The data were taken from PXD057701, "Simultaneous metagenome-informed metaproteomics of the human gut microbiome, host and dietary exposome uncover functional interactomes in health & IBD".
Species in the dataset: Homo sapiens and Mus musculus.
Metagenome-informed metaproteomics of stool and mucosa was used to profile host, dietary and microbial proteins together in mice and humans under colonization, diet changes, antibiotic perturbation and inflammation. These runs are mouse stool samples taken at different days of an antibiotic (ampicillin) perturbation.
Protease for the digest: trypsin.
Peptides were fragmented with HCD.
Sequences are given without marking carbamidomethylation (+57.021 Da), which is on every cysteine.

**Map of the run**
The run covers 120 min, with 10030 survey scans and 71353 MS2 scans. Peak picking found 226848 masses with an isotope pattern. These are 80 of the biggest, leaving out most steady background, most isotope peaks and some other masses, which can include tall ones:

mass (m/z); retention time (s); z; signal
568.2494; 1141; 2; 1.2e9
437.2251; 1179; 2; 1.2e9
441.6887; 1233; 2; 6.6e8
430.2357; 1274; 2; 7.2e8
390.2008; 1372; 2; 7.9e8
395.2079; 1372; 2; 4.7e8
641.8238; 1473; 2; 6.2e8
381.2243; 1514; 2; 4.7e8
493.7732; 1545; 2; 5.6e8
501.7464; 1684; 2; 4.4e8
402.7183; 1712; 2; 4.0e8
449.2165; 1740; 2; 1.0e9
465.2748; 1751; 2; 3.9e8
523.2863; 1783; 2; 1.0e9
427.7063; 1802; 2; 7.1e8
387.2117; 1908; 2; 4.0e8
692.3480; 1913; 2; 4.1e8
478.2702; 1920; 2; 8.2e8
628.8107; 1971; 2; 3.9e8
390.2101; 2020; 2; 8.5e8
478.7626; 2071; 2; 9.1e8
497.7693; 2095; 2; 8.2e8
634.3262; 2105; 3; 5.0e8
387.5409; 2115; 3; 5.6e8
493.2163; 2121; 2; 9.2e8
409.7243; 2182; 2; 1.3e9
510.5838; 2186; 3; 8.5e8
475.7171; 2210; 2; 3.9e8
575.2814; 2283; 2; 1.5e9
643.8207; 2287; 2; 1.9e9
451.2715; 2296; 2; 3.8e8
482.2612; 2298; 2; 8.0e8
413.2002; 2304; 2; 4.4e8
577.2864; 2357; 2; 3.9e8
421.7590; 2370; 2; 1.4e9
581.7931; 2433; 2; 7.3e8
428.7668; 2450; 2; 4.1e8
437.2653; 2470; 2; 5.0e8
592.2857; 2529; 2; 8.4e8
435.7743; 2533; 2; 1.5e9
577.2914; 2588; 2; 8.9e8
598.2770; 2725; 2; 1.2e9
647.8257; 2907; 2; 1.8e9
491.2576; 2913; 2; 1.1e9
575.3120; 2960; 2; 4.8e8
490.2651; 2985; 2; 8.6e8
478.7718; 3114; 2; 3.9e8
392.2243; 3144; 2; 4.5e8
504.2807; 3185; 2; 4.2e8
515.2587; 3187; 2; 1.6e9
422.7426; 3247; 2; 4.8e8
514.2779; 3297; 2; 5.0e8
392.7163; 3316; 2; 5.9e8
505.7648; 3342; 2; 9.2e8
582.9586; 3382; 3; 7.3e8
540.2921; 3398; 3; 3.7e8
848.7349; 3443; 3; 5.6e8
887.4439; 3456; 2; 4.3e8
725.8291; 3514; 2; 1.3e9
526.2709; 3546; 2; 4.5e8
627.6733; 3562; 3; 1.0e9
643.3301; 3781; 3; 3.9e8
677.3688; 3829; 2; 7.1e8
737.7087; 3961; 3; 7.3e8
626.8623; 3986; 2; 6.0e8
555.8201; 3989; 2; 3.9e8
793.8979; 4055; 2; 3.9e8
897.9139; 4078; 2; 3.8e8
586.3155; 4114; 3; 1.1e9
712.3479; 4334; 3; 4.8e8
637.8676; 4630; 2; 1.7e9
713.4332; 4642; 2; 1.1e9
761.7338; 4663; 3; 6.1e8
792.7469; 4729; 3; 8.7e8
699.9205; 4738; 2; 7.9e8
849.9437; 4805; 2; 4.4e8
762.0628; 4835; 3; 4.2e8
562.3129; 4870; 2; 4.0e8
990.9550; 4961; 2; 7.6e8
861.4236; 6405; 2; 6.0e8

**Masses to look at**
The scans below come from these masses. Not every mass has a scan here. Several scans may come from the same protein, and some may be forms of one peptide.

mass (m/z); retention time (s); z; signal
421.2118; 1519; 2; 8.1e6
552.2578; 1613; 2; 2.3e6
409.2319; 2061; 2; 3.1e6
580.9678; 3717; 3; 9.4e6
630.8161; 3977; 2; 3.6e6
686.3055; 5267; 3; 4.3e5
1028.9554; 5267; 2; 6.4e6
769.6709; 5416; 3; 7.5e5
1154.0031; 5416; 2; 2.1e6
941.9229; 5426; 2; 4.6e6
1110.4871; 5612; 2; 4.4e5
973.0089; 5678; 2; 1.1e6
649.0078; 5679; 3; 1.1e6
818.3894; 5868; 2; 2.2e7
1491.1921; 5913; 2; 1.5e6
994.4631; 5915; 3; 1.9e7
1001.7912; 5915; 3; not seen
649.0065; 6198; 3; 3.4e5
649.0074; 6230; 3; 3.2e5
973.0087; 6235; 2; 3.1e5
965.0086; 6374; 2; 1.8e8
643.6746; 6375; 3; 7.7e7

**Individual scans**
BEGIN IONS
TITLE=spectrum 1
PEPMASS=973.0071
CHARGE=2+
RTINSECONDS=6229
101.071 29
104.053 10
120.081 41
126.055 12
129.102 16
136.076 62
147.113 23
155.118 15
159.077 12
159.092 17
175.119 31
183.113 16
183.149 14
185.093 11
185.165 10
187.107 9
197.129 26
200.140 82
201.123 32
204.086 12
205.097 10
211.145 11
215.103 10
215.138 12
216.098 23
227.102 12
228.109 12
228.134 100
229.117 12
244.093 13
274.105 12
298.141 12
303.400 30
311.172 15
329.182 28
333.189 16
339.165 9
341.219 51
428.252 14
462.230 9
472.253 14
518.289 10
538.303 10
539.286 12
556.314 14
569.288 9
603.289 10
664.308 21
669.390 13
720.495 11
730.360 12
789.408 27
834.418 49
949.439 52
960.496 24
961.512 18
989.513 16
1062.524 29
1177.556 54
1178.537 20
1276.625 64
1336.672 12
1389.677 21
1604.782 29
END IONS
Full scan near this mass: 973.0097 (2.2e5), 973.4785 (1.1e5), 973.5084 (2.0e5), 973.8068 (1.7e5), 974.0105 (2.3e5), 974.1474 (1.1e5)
Peaks accounted for: 175.12 is y(1), 333.19 is y(3), 462.23 is y(4), 664.31 is y(5), 834.42 is y(7), 949.44 is y(8), 1062.52 is y(9), 1177.56 is y(10), 1276.63 is y(11), 1389.68 is y(12), 1604.78 is y(14), 228.13 is b(2), 341.22 is b(3), 428.25 is b(4), 556.31 is b(5), 669.39 is b(6), 538.30 is b(5)-H2O, 539.29 is b(5)-NH3, 200.14 is a(2), 159.08 is int GT, 183.11 is int LS-H2O, 187.11 is int VD-CO, 201.12 is int LS, 215.10 is int VD, 216.10 is int SQ, 229.12 is int DI, 311.17 is int LSQ-H2O, 329.18 is int LSQ, 101.07 is immonium Q, 159.09 is immonium W
Possible sequences:
* NILSQIVDIDGIW[+15.9949]EGTR | 90%

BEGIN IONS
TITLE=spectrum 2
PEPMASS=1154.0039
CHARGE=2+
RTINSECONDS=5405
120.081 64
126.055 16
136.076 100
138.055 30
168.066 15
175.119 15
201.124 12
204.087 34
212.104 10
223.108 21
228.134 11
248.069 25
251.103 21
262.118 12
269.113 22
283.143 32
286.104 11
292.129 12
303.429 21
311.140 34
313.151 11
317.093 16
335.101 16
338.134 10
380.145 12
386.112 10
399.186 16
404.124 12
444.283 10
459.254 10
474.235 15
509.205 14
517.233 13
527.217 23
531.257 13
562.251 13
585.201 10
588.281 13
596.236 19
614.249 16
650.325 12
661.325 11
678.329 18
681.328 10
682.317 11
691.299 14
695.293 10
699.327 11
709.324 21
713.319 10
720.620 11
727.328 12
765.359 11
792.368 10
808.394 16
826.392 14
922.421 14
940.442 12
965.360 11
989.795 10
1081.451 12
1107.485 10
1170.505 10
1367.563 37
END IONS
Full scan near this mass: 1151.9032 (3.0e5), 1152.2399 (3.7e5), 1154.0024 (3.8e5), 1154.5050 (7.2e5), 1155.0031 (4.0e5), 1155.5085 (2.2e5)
Peaks accounted for: 269.11 is y(2), 965.36 is y(9), 1367.56 is y(13), 311.14 is b(2), 527.22 is b(4), 614.25 is b(5), 727.33 is b(6), 826.39 is b(7), 940.44 is b(8), 251.10 is y(2)-H2O, 338.13 is y(3)-H2O, 585.20 is y(5)-H2O, 509.21 is b(4)-H2O, 596.24 is b(5)-H2O, 709.32 is b(6)-H2O, 808.39 is b(7)-H2O, 922.42 is b(8)-H2O, 283.14 is a(2), 201.12 is int SI, 212.10 is int NP, 248.07 is int SC, 292.13 is int GFS, 313.15 is int NPT, 317.09 is int SCS-H2O, 335.10 is int SCS, 380.15 is int YTD, 474.24 is int PTGFA, 531.26 is int PTGFAG, 120.08 is immonium F, 136.08 is immonium Y
Possible sequences:
* FYTDSIVNPTGFAGFSCSSYS | 90%

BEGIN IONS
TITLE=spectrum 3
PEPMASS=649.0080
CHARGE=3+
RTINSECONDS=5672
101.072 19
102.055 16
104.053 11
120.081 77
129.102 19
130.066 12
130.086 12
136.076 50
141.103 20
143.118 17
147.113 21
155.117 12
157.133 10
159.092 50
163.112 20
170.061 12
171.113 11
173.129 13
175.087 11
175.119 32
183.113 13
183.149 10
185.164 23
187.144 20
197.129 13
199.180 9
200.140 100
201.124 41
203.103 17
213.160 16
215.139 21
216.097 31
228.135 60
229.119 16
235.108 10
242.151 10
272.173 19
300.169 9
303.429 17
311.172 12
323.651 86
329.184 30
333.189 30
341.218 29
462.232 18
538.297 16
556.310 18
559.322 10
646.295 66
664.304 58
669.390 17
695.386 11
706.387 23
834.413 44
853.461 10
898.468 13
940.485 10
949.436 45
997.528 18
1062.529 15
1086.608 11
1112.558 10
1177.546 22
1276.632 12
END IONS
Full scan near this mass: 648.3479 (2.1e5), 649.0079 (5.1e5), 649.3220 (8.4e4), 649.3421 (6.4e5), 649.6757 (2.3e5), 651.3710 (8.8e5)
Same neutral mass as scan 1, in a different charge state, but 9 min earlier. Recurring here: scan 1's y(3), y(4), y(5), y(7), y(8), y(9), y(10) and y(11).
Peaks accounted for: 175.12 is y(1), 333.19 is y(3), 462.23 is y(4), 664.30 is y(5), 834.41 is y(7), 949.44 is y(8), 1062.53 is y(9), 1177.55 is y(10), 1276.63 is y(11), 228.14 is b(2), 341.22 is b(3), 556.31 is b(5), 669.39 is b(6), 646.30 is y(5)-H2O, 323.65 is y(5)-H2O^2, 538.30 is b(5)-H2O, 200.14 is a(2), 143.12 is int GI-CO, 171.11 is int GI, 173.13 is int LS-CO, 183.11 is int LS-H2O, 185.16 is int IV-CO, 201.12 is int LS, 213.16 is int IV, 216.10 is int SQ, 229.12 is int DI, 242.15 is int QI, 311.17 is int LSQ-H2O, 329.18 is int LSQ, 101.07 is immonium Q, 102.06 is immonium E, 159.09 is immonium W
Possible sequences:
* NILSQIVDIDGIW[+15.9949]EGTR | 90%

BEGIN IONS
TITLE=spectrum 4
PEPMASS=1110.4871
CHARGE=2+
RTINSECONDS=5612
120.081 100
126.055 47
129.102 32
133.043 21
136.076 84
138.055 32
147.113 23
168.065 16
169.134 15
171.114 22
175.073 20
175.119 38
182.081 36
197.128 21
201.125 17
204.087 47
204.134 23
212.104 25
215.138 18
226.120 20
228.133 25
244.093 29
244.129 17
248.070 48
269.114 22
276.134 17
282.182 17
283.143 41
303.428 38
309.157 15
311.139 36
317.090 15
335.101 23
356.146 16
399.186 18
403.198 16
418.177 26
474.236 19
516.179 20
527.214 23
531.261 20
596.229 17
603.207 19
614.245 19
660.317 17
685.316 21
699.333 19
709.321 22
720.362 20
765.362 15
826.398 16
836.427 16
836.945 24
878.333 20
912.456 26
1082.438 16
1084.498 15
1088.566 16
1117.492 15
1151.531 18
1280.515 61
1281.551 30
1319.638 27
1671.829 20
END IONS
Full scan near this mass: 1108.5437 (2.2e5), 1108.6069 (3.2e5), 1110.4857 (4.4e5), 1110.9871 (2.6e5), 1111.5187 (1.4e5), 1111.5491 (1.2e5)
Compared with scan 2, the neutral mass is about 87.03 Da lighter. Shared peaks include scan 2's b(2), b(4), b(5) and b(7). Moved by the same mass: scan 2's y(2) to 182.08 (y(1) here), y(9) to 878.33 (y(8) here), y(13) to 1280.52 (y(12) here).
Peaks accounted for: 182.08 is y(1), 269.11 is y(2), 356.15 is y(3), 516.18 is y(4), 603.21 is y(5), 878.33 is y(8), 1280.52 is y(12), 311.14 is b(2), 527.21 is b(4), 614.25 is b(5), 826.40 is b(7), 596.23 is b(5)-H2O, 709.32 is b(6)-H2O, 283.14 is a(2), 276.13 is int GFA, 317.09 is int SCS-H2O, 335.10 is int SCS, 403.20 is int PTGF, 474.24 is int PTGFA, 120.08 is immonium F, 133.04 is immonium C(cam), 136.08 is immonium Y
Possible sequences:
* FYTDSIVNPTGFAGFSCSSY | 99%

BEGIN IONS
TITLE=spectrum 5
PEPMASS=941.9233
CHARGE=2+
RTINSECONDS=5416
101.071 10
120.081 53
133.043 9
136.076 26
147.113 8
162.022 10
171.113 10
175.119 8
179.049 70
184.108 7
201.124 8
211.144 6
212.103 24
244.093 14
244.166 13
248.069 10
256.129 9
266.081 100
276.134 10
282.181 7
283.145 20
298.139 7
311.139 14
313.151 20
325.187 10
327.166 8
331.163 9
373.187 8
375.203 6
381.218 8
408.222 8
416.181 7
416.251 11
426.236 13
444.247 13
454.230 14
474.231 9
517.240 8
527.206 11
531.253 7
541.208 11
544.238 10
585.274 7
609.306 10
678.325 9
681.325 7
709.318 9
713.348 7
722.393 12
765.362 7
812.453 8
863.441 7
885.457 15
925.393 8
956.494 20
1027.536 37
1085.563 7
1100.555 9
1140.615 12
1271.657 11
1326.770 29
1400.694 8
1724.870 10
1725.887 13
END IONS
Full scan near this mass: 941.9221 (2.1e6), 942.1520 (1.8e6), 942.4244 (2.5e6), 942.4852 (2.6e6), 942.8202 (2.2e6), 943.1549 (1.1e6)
Compared with scan 4, this peptide measures about 337.13 Da lighter. Recurring here: that scan's b(2). Shifted by that mass: that scan's y(4) to 179.05 (y(1) here), y(5) to 266.08 (y(2) here), y(8) to 541.21 (y(5) here).
Peaks accounted for: 179.05 is y(1), 266.08 is y(2), 541.21 is y(5), 311.14 is b(2), 248.07 is y(2)-H2O, 925.39 is y(9)-H2O, 709.32 is b(6)-H2O, 283.15 is a(2), 256.13 is int PTG, 276.13 is int GFA, 313.15 is int NPT, 531.25 is int PTGFAG, 120.08 is immonium F, 133.04 is immonium C(cam), 136.08 is immonium Y
Possible sequences:
* FYTDSIVNPTGFAGFSC | 90%

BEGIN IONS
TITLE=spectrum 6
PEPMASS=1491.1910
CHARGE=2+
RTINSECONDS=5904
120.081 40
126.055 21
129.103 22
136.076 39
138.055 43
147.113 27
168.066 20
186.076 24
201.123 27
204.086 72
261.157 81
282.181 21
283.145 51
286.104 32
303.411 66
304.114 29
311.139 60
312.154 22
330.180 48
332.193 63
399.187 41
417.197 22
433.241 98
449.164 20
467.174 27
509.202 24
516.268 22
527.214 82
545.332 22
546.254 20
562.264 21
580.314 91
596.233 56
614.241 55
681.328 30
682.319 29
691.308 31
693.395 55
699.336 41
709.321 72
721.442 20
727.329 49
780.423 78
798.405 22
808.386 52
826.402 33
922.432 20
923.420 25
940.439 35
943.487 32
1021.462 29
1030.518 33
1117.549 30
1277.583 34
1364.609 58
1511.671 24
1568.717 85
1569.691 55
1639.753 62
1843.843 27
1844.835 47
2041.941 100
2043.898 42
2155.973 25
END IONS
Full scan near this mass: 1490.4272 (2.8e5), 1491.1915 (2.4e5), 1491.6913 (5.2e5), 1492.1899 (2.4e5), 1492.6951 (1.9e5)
Relative to scan 2, this peptide measures about 674.37 Da heavier. The peaks in common include scan 2's b(2), b(4), b(5), b(6), b(7) and b(8). Shifted by that mass: that scan's y(2) to 943.49 (y(8) here), y(9) to 1639.75 (y(15) here), y(13) to 2041.94 (y(19) here).
Peaks accounted for: 147.11 is y(1), 261.16 is y(2), 332.19 is y(3), 433.24 is y(4), 580.31 is y(5), 693.40 is y(6), 780.42 is y(7), 943.49 is y(8), 1030.52 is y(9), 1117.55 is y(10), 1277.58 is y(11), 1364.61 is y(12), 1511.67 is y(13), 1568.72 is y(14), 1639.75 is y(15), 1843.84 is y(17), 922.43 is y(17)^2, 2041.94 is y(19), 1021.46 is y(19)^2, 2155.97 is y(20), 311.14 is b(2), 527.21 is b(4), 614.24 is b(5), 727.33 is b(6), 826.40 is b(7), 940.44 is b(8), 129.10 is y(1)-H2O, 509.20 is b(4)-H2O, 596.23 is b(5)-H2O, 709.32 is b(6)-H2O, 808.39 is b(7)-H2O, 923.42 is b(8)-NH3, 283.15 is a(2), 699.34 is a(6), 798.41 is a(7), 201.12 is int SI, 286.10 is int TDS-H2O, 304.11 is int TDS, 417.20 is int TDSI, 467.17 is int YTDS, 120.08 is immonium F, 136.08 is immonium Y, 1844.84 is y(17) iso1
Possible sequences:
* FYTDSIVNPTGFAGFSCSSYSLFTANK | 99%

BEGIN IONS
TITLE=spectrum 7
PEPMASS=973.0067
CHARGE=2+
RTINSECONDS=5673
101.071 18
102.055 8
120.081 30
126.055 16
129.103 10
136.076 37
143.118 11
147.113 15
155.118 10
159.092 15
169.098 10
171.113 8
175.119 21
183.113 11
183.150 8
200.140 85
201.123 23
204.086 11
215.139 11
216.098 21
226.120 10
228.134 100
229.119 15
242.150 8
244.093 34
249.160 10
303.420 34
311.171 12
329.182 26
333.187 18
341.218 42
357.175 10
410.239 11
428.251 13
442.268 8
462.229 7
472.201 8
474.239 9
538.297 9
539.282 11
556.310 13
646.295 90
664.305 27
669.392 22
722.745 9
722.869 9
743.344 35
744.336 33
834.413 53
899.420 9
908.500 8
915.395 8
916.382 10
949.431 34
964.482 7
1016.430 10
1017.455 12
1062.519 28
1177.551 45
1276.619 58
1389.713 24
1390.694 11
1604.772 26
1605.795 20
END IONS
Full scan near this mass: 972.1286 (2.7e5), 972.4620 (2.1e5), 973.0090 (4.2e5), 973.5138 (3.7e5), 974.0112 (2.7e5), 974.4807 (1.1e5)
The same precursor as scan 1, but 9 min earlier. Shared peaks include that scan's y(3), y(4), y(5), y(7), y(8), y(9), y(10) and y(11).
Peaks accounted for: 175.12 is y(1), 333.19 is y(3), 462.23 is y(4), 664.31 is y(5), 834.41 is y(7), 949.43 is y(8), 1062.52 is y(9), 1177.55 is y(10), 1276.62 is y(11), 1389.71 is y(12), 228.13 is b(2), 341.22 is b(3), 428.25 is b(4), 556.31 is b(5), 669.39 is b(6), 646.30 is y(5)-H2O, 410.24 is b(4)-H2O, 538.30 is b(5)-H2O, 539.28 is b(5)-NH3, 200.14 is a(2), 964.48 is prec-NH3^2, 143.12 is int GI-CO, 171.11 is int GI, 183.11 is int LS-H2O, 201.12 is int LS, 216.10 is int SQ, 229.12 is int DI, 242.15 is int QI, 311.17 is int LSQ-H2O, 329.18 is int LSQ, 442.27 is int ILSQ, 101.07 is immonium Q, 102.06 is immonium E, 159.09 is immonium W
Possible sequences:
* NILSQIVDIDGIW[+15.9949]EGTR | 90%

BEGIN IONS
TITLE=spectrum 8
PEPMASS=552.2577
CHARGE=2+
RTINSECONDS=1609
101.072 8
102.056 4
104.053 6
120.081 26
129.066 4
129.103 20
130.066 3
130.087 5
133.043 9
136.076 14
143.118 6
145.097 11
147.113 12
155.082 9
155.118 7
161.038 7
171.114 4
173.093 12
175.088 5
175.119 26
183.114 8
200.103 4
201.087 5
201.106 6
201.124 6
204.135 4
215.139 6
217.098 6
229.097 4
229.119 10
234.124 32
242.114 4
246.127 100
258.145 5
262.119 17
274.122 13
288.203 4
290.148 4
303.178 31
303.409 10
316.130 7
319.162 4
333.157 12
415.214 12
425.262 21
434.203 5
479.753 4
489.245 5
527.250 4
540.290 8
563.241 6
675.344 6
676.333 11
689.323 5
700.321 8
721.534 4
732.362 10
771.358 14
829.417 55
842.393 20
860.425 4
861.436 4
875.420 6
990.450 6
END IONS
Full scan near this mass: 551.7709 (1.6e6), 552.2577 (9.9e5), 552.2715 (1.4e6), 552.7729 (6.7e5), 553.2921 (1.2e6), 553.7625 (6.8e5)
Peaks accounted for: 175.12 is y(1), 288.20 is y(2), 425.26 is y(3), 540.29 is y(4), 700.32 is y(5), 771.36 is y(6), 842.39 is y(7), 262.12 is b(2), 333.16 is b(3), 316.13 is b(3)-NH3, 234.12 is a(2), 290.15 is int FAA, 120.08 is immonium F, 133.04 is immonium C(cam)
Possible sequences:
* NFAACN[+0.9840]HLR | 99%

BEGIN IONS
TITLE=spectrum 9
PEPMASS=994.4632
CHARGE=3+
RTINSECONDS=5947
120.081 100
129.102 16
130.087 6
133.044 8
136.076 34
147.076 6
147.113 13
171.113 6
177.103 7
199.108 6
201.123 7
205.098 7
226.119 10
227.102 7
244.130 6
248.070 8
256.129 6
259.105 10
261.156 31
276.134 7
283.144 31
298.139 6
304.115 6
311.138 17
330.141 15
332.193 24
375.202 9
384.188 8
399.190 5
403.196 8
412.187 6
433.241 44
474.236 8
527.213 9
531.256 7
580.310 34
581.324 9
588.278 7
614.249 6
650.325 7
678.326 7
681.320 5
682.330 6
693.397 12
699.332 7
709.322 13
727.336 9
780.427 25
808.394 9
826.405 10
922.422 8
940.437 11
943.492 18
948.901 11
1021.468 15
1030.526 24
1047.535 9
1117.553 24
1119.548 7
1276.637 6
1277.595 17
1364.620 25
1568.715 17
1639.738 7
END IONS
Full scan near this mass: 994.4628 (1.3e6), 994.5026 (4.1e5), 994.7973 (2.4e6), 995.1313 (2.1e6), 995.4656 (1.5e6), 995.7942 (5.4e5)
The same neutral mass as scan 6, in a different charge state. Shared peaks include that scan's y(9), y(10), y(11), y(12), y(14), y(15), y(17)^2 and y(19)^2.
Peaks accounted for: 147.11 is y(1), 261.16 is y(2), 332.19 is y(3), 433.24 is y(4), 580.31 is y(5), 693.40 is y(6), 780.43 is y(7), 943.49 is y(8), 1030.53 is y(9), 1117.55 is y(10), 1277.60 is y(11), 1364.62 is y(12), 1568.72 is y(14), 1639.74 is y(15), 922.42 is y(17)^2, 1021.47 is y(19)^2, 311.14 is b(2), 412.19 is b(3), 527.21 is b(4), 614.25 is b(5), 727.34 is b(6), 826.41 is b(7), 940.44 is b(8), 129.10 is y(1)-H2O, 130.09 is y(1)-NH3, 244.13 is y(2)-NH3, 709.32 is b(6)-H2O, 808.39 is b(7)-H2O, 283.14 is a(2), 384.19 is a(3), 699.33 is a(6), 171.11 is int PT-CO, 177.10 is int GF-CO, 199.11 is int PT, 201.12 is int SI, 205.10 is int GF, 248.07 is int SC, 256.13 is int PTG, 276.13 is int GFA, 304.12 is int TDS, 403.20 is int PTGF, 474.24 is int PTGFA, 531.26 is int PTGFAG, 120.08 is immonium F, 133.04 is immonium C(cam), 136.08 is immonium Y
Possible sequences:
* FYTDSIVNPTGFAGFSCSSYSLFTANK | 99%

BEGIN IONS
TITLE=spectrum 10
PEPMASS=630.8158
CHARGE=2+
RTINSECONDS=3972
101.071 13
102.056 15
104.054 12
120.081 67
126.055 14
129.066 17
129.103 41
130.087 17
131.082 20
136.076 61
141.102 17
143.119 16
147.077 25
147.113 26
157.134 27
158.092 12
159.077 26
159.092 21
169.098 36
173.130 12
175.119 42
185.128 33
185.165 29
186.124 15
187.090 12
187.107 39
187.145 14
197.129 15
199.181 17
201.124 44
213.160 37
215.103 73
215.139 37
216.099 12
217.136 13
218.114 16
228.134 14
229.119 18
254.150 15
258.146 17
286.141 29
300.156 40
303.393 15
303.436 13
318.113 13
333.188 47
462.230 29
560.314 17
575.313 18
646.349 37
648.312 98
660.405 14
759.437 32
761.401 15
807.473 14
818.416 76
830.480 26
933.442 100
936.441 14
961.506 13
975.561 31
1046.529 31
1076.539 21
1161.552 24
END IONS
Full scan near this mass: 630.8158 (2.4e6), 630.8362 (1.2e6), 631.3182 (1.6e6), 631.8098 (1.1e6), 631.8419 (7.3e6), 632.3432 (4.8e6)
Against scan 7, the neutral mass is about 684.38 Da lighter. Recurring here: scan 7's y(1), y(3) and y(4).
Peaks accounted for: 175.12 is y(1), 333.19 is y(3), 462.23 is y(4), 648.31 is y(5), 761.40 is y(6), 818.42 is y(7), 933.44 is y(8), 1046.53 is y(9), 1161.55 is y(10), 215.10 is b(2), 158.09 is y(1)-NH3, 187.11 is a(2), 286.14 is int IDG, 102.06 is immonium E, 159.09 is immonium W
Possible sequences:
* VDIDGIWEGTR | 99%

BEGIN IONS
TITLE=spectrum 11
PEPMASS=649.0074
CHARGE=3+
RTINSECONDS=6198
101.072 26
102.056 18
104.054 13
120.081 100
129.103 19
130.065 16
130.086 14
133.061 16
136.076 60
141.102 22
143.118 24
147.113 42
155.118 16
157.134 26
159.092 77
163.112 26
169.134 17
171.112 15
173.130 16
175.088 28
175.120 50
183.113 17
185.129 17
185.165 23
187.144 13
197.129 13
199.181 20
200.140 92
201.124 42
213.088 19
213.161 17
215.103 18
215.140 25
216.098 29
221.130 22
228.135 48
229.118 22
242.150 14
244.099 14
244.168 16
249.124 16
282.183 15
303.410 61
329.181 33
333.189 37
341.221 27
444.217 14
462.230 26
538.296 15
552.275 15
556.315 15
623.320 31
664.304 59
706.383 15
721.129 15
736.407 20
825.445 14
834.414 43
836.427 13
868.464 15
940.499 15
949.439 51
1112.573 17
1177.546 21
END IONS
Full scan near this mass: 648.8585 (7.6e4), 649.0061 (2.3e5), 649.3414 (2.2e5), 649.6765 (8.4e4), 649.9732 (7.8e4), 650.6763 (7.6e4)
The same neutral mass as scan 1, at another charge. Shared peaks include scan 1's b(5), y(1), y(3), y(4), y(5), y(7), y(8) and y(10).
Peaks accounted for: 175.12 is y(1), 333.19 is y(3), 462.23 is y(4), 664.30 is y(5), 834.41 is y(7), 949.44 is y(8), 1177.55 is y(10), 228.14 is b(2), 341.22 is b(3), 556.32 is b(5), 444.22 is y(4)-H2O, 538.30 is b(5)-H2O, 200.14 is a(2), 329.18 is int LSQ, 101.07 is immonium Q, 102.06 is immonium E, 159.09 is immonium W
Possible sequences:
* NILSQIVDIDGIW[+15.9949]EGTR | 90%

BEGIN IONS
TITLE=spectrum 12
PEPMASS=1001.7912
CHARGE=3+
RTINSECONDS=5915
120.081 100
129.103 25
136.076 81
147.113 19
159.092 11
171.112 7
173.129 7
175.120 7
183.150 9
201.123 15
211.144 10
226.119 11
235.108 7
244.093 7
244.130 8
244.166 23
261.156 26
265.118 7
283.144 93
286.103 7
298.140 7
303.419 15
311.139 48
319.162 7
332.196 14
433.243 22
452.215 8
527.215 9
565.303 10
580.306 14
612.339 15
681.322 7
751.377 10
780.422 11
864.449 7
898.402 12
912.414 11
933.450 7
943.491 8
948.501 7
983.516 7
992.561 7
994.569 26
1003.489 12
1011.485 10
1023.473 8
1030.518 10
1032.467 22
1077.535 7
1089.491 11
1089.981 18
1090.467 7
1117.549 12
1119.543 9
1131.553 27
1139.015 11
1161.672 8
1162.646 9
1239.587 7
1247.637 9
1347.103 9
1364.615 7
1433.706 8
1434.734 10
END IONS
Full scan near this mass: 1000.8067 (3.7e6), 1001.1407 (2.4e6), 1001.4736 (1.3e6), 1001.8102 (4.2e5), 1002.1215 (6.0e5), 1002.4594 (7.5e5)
Peaks accounted for: -
Possible sequences: unknown

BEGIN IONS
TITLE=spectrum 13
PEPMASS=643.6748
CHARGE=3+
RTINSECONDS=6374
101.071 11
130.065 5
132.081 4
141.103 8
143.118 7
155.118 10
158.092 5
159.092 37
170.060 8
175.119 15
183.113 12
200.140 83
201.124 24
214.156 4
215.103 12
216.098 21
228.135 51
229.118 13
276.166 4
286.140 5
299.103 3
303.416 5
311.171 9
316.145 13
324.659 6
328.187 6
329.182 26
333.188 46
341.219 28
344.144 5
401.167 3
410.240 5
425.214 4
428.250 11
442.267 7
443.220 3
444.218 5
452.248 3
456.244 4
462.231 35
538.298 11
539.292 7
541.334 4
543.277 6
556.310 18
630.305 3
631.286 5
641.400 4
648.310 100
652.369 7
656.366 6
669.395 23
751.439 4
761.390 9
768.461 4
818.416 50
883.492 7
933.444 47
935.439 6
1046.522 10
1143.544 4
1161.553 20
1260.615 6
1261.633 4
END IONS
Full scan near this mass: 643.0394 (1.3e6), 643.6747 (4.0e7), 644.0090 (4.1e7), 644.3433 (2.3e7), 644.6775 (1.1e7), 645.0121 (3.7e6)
Relative to scan 7, this peptide measures about 16.00 Da lighter. Recurring here: that scan's b(2), b(3), b(4), b(5), b(6), y(1), y(3) and y(4). Shifted by that mass: that scan's y(5) to 648.31, y(7) to 818.42, y(8) to 933.44, y(9) to 1046.52, y(10) to 1161.55.
Peaks accounted for: 175.12 is y(1), 276.17 is y(2), 333.19 is y(3), 462.23 is y(4), 648.31 is y(5), 324.66 is y(5)^2, 761.39 is y(6), 818.42 is y(7), 933.44 is y(8), 1046.52 is y(9), 1161.55 is y(10), 1260.62 is y(11), 228.14 is b(2), 341.22 is b(3), 428.25 is b(4), 556.31 is b(5), 669.40 is b(6), 768.46 is b(7), 883.49 is b(8), 158.09 is y(1)-NH3, 444.22 is y(4)-H2O, 630.31 is y(5)-H2O, 631.29 is y(5)-NH3, 316.15 is y(5)-NH3^2, 1143.54 is y(10)-H2O, 410.24 is b(4)-H2O, 538.30 is b(5)-H2O, 652.37 is b(6)-NH3, 751.44 is b(7)-NH3, 200.14 is a(2), 641.40 is a(6), 183.11 is int LS-H2O, 201.12 is int LS, 215.10 is int VD, 216.10 is int SQ, 229.12 is int DI, 286.14 is int IDG, 311.17 is int LSQ-H2O, 328.19 is int IVD, 329.18 is int LSQ, 344.14 is int DID, 401.17 is int DIDG, 442.27 is int ILSQ, 456.24 is int QIVD, 101.07 is immonium Q, 159.09 is immonium W
Possible sequences:
* NILSQIVDIDGIWEGTR | 99%

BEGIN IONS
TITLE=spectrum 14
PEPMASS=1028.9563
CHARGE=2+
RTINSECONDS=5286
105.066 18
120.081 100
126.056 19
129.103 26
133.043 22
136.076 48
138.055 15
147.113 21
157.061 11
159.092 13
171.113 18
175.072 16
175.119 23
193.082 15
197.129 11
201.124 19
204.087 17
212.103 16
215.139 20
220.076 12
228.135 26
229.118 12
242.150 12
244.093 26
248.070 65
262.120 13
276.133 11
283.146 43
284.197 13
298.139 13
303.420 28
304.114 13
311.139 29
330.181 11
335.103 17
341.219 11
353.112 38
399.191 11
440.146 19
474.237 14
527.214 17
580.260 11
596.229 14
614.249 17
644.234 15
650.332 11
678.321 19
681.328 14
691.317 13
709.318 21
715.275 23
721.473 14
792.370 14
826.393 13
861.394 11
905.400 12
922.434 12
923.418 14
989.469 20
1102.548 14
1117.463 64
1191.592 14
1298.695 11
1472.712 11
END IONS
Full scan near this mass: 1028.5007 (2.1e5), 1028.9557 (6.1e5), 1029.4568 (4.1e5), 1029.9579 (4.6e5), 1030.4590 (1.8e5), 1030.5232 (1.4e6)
Compared with scan 4, this peptide measures about 163.06 Da lighter. The peaks in common include that scan's b(2), b(4), b(5) and b(7). Moved by the same mass: scan 4's y(3) to 193.08 (y(2) here), y(4) to 353.11 (y(3) here), y(5) to 440.15 (y(4) here), y(8) to 715.28 (y(7) here), y(12) to 1117.46 (y(11) here).
Peaks accounted for: 193.08 is y(2), 353.11 is y(3), 440.15 is y(4), 644.23 is y(6), 715.28 is y(7), 1117.46 is y(11), 311.14 is b(2), 527.21 is b(4), 614.25 is b(5), 826.39 is b(7), 175.07 is y(2)-H2O, 335.10 is y(3)-H2O, 596.23 is b(5)-H2O, 709.32 is b(6)-H2O, 922.43 is b(8)-H2O, 923.42 is b(8)-NH3, 283.15 is a(2), 201.12 is int SI, 212.10 is int NP, 220.08 is int SC-CO, 248.07 is int SC, 276.13 is int GFA, 304.11 is int TDS, 474.24 is int PTGFA, 120.08 is immonium F, 133.04 is immonium C(cam), 136.08 is immonium Y
Possible sequences:
* FYTDSIVNPTGFAGFSCSS | 99%

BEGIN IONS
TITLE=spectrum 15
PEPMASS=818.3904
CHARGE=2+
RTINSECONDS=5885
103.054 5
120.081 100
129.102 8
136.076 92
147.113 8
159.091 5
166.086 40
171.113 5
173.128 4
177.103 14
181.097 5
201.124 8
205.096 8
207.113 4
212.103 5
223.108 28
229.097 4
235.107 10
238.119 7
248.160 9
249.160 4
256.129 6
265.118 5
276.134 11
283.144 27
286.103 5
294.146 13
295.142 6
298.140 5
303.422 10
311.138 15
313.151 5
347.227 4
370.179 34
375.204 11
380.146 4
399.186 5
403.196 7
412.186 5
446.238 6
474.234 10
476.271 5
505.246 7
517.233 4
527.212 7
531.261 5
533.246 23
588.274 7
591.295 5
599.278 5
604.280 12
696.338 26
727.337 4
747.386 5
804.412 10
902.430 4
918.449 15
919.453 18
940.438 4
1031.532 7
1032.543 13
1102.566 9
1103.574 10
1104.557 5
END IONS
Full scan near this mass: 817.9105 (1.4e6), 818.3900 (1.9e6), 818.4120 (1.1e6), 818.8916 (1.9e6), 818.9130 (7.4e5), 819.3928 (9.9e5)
Relative to scan 14, this peptide measures about 421.13 Da lighter. Shared peaks include scan 14's b(2) and b(4). Shifted by that mass: that scan's y(6) to 223.11 (y(2) here), y(7) to 294.15 (y(3) here), y(11) to 696.34 (y(7) here).
Peaks accounted for: 166.09 is y(1), 223.11 is y(2), 294.15 is y(3), 599.28 is y(6), 696.34 is y(7), 311.14 is b(2), 412.19 is b(3), 527.21 is b(4), 727.34 is b(6), 940.44 is b(8), 205.10 is y(2)-H2O, 276.13 is y(3)-H2O, 283.14 is a(2), 173.13 is int SI-CO, 201.12 is int SI, 212.10 is int NP, 238.12 is int PTG-H2O, 256.13 is int PTG, 265.12 is int YT, 295.14 is int NPT-H2O, 313.15 is int NPT, 380.15 is int YTD, 403.20 is int PTGF, 474.23 is int PTGFA, 120.08 is immonium F, 136.08 is immonium Y
Possible sequences:
* FYTDSIVNPTGFAGF | 99%

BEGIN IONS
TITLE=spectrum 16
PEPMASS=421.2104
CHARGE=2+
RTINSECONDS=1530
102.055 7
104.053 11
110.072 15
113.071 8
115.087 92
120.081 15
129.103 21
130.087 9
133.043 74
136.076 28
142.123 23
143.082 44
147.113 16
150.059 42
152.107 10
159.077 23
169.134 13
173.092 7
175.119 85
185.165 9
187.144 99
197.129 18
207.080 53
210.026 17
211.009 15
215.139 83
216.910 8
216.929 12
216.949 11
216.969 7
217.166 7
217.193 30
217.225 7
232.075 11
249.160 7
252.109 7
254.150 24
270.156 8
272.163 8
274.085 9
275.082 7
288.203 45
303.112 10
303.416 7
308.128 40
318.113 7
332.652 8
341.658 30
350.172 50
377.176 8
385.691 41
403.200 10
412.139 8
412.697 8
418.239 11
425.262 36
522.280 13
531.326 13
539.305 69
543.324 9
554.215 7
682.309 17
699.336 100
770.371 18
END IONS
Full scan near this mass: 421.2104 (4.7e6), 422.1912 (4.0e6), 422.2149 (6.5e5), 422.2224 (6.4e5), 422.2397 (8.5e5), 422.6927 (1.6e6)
Relative to scan 8, this peptide measures about 262.09 Da lighter. Shared peaks include that scan's y(1), y(2) and y(3).
Peaks accounted for: 175.12 is y(1), 288.20 is y(2), 425.26 is y(3), 539.31 is y(4), 270.16 is y(4)^2, 699.34 is y(5), 350.17 is y(5)^2, 770.37 is y(6), 385.69 is y(6)^2, 143.08 is b(2), 303.11 is b(3), 554.22 is b(5), 522.28 is y(4)-NH3, 682.31 is y(5)-NH3, 341.66 is y(5)-NH3^2, 377.18 is y(6)-NH3^2, 115.09 is a(2), 412.70 is prec-NH3^2, 232.08 is int AC, 252.11 is int NH, 275.08 is int CN, 412.14 is int CNH, 110.07 is immonium H, 133.04 is immonium C(cam)
Possible sequences:
* AACNHLR | 99%

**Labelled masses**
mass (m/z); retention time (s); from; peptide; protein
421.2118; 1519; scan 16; AACNHLR; Pnlip (or a close relative)
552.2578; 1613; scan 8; NFAACN[+0.9840]HLR; Pnlip (or a close relative)
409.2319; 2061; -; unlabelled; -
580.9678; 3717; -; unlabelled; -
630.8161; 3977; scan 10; VDIDGIWEGTR; Pnlip
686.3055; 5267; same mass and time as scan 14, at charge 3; FYTDSIVNPTGFAGFSCSS; Pnlip
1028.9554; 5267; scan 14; FYTDSIVNPTGFAGFSCSS; Pnlip
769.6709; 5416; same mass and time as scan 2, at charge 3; FYTDSIVNPTGFAGFSCSSYS; Pnlip
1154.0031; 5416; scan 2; FYTDSIVNPTGFAGFSCSSYS; Pnlip
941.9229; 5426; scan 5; FYTDSIVNPTGFAGFSC; Pnlip
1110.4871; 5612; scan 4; FYTDSIVNPTGFAGFSCSSY; Pnlip
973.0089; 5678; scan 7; NILSQIVDIDGIW[+15.9949]EGTR; Pnlip
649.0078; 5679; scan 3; NILSQIVDIDGIW[+15.9949]EGTR; Pnlip
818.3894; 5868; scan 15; FYTDSIVNPTGFAGF; Pnlip
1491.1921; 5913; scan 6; FYTDSIVNPTGFAGFSCSSYSLFTANK; Pnlip
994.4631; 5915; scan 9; FYTDSIVNPTGFAGFSCSSYSLFTANK; Pnlip
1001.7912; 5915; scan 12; unlabelled; -
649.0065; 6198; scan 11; NILSQIVDIDGIW[+15.9949]EGTR; Pnlip
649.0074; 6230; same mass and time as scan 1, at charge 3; NILSQIVDIDGIW[+15.9949]EGTR; Pnlip
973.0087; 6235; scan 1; NILSQIVDIDGIW[+15.9949]EGTR; Pnlip
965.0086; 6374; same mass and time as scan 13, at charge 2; NILSQIVDIDGIWEGTR; Pnlip
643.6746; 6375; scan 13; NILSQIVDIDGIWEGTR; Pnlip

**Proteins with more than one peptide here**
- Scans 1, 2, 3, 4, 5, 6, 7, 8, 9, 10, 11, 13, 14, 15 and 16: 10 peptides of Pancreatic triacylglycerol lipase (Pnlip, Q6P8U6, Mus musculus). These scans cover residues 257-282 and 286-312 of its 465 residues. 2 of the peptides could also come from a close relative.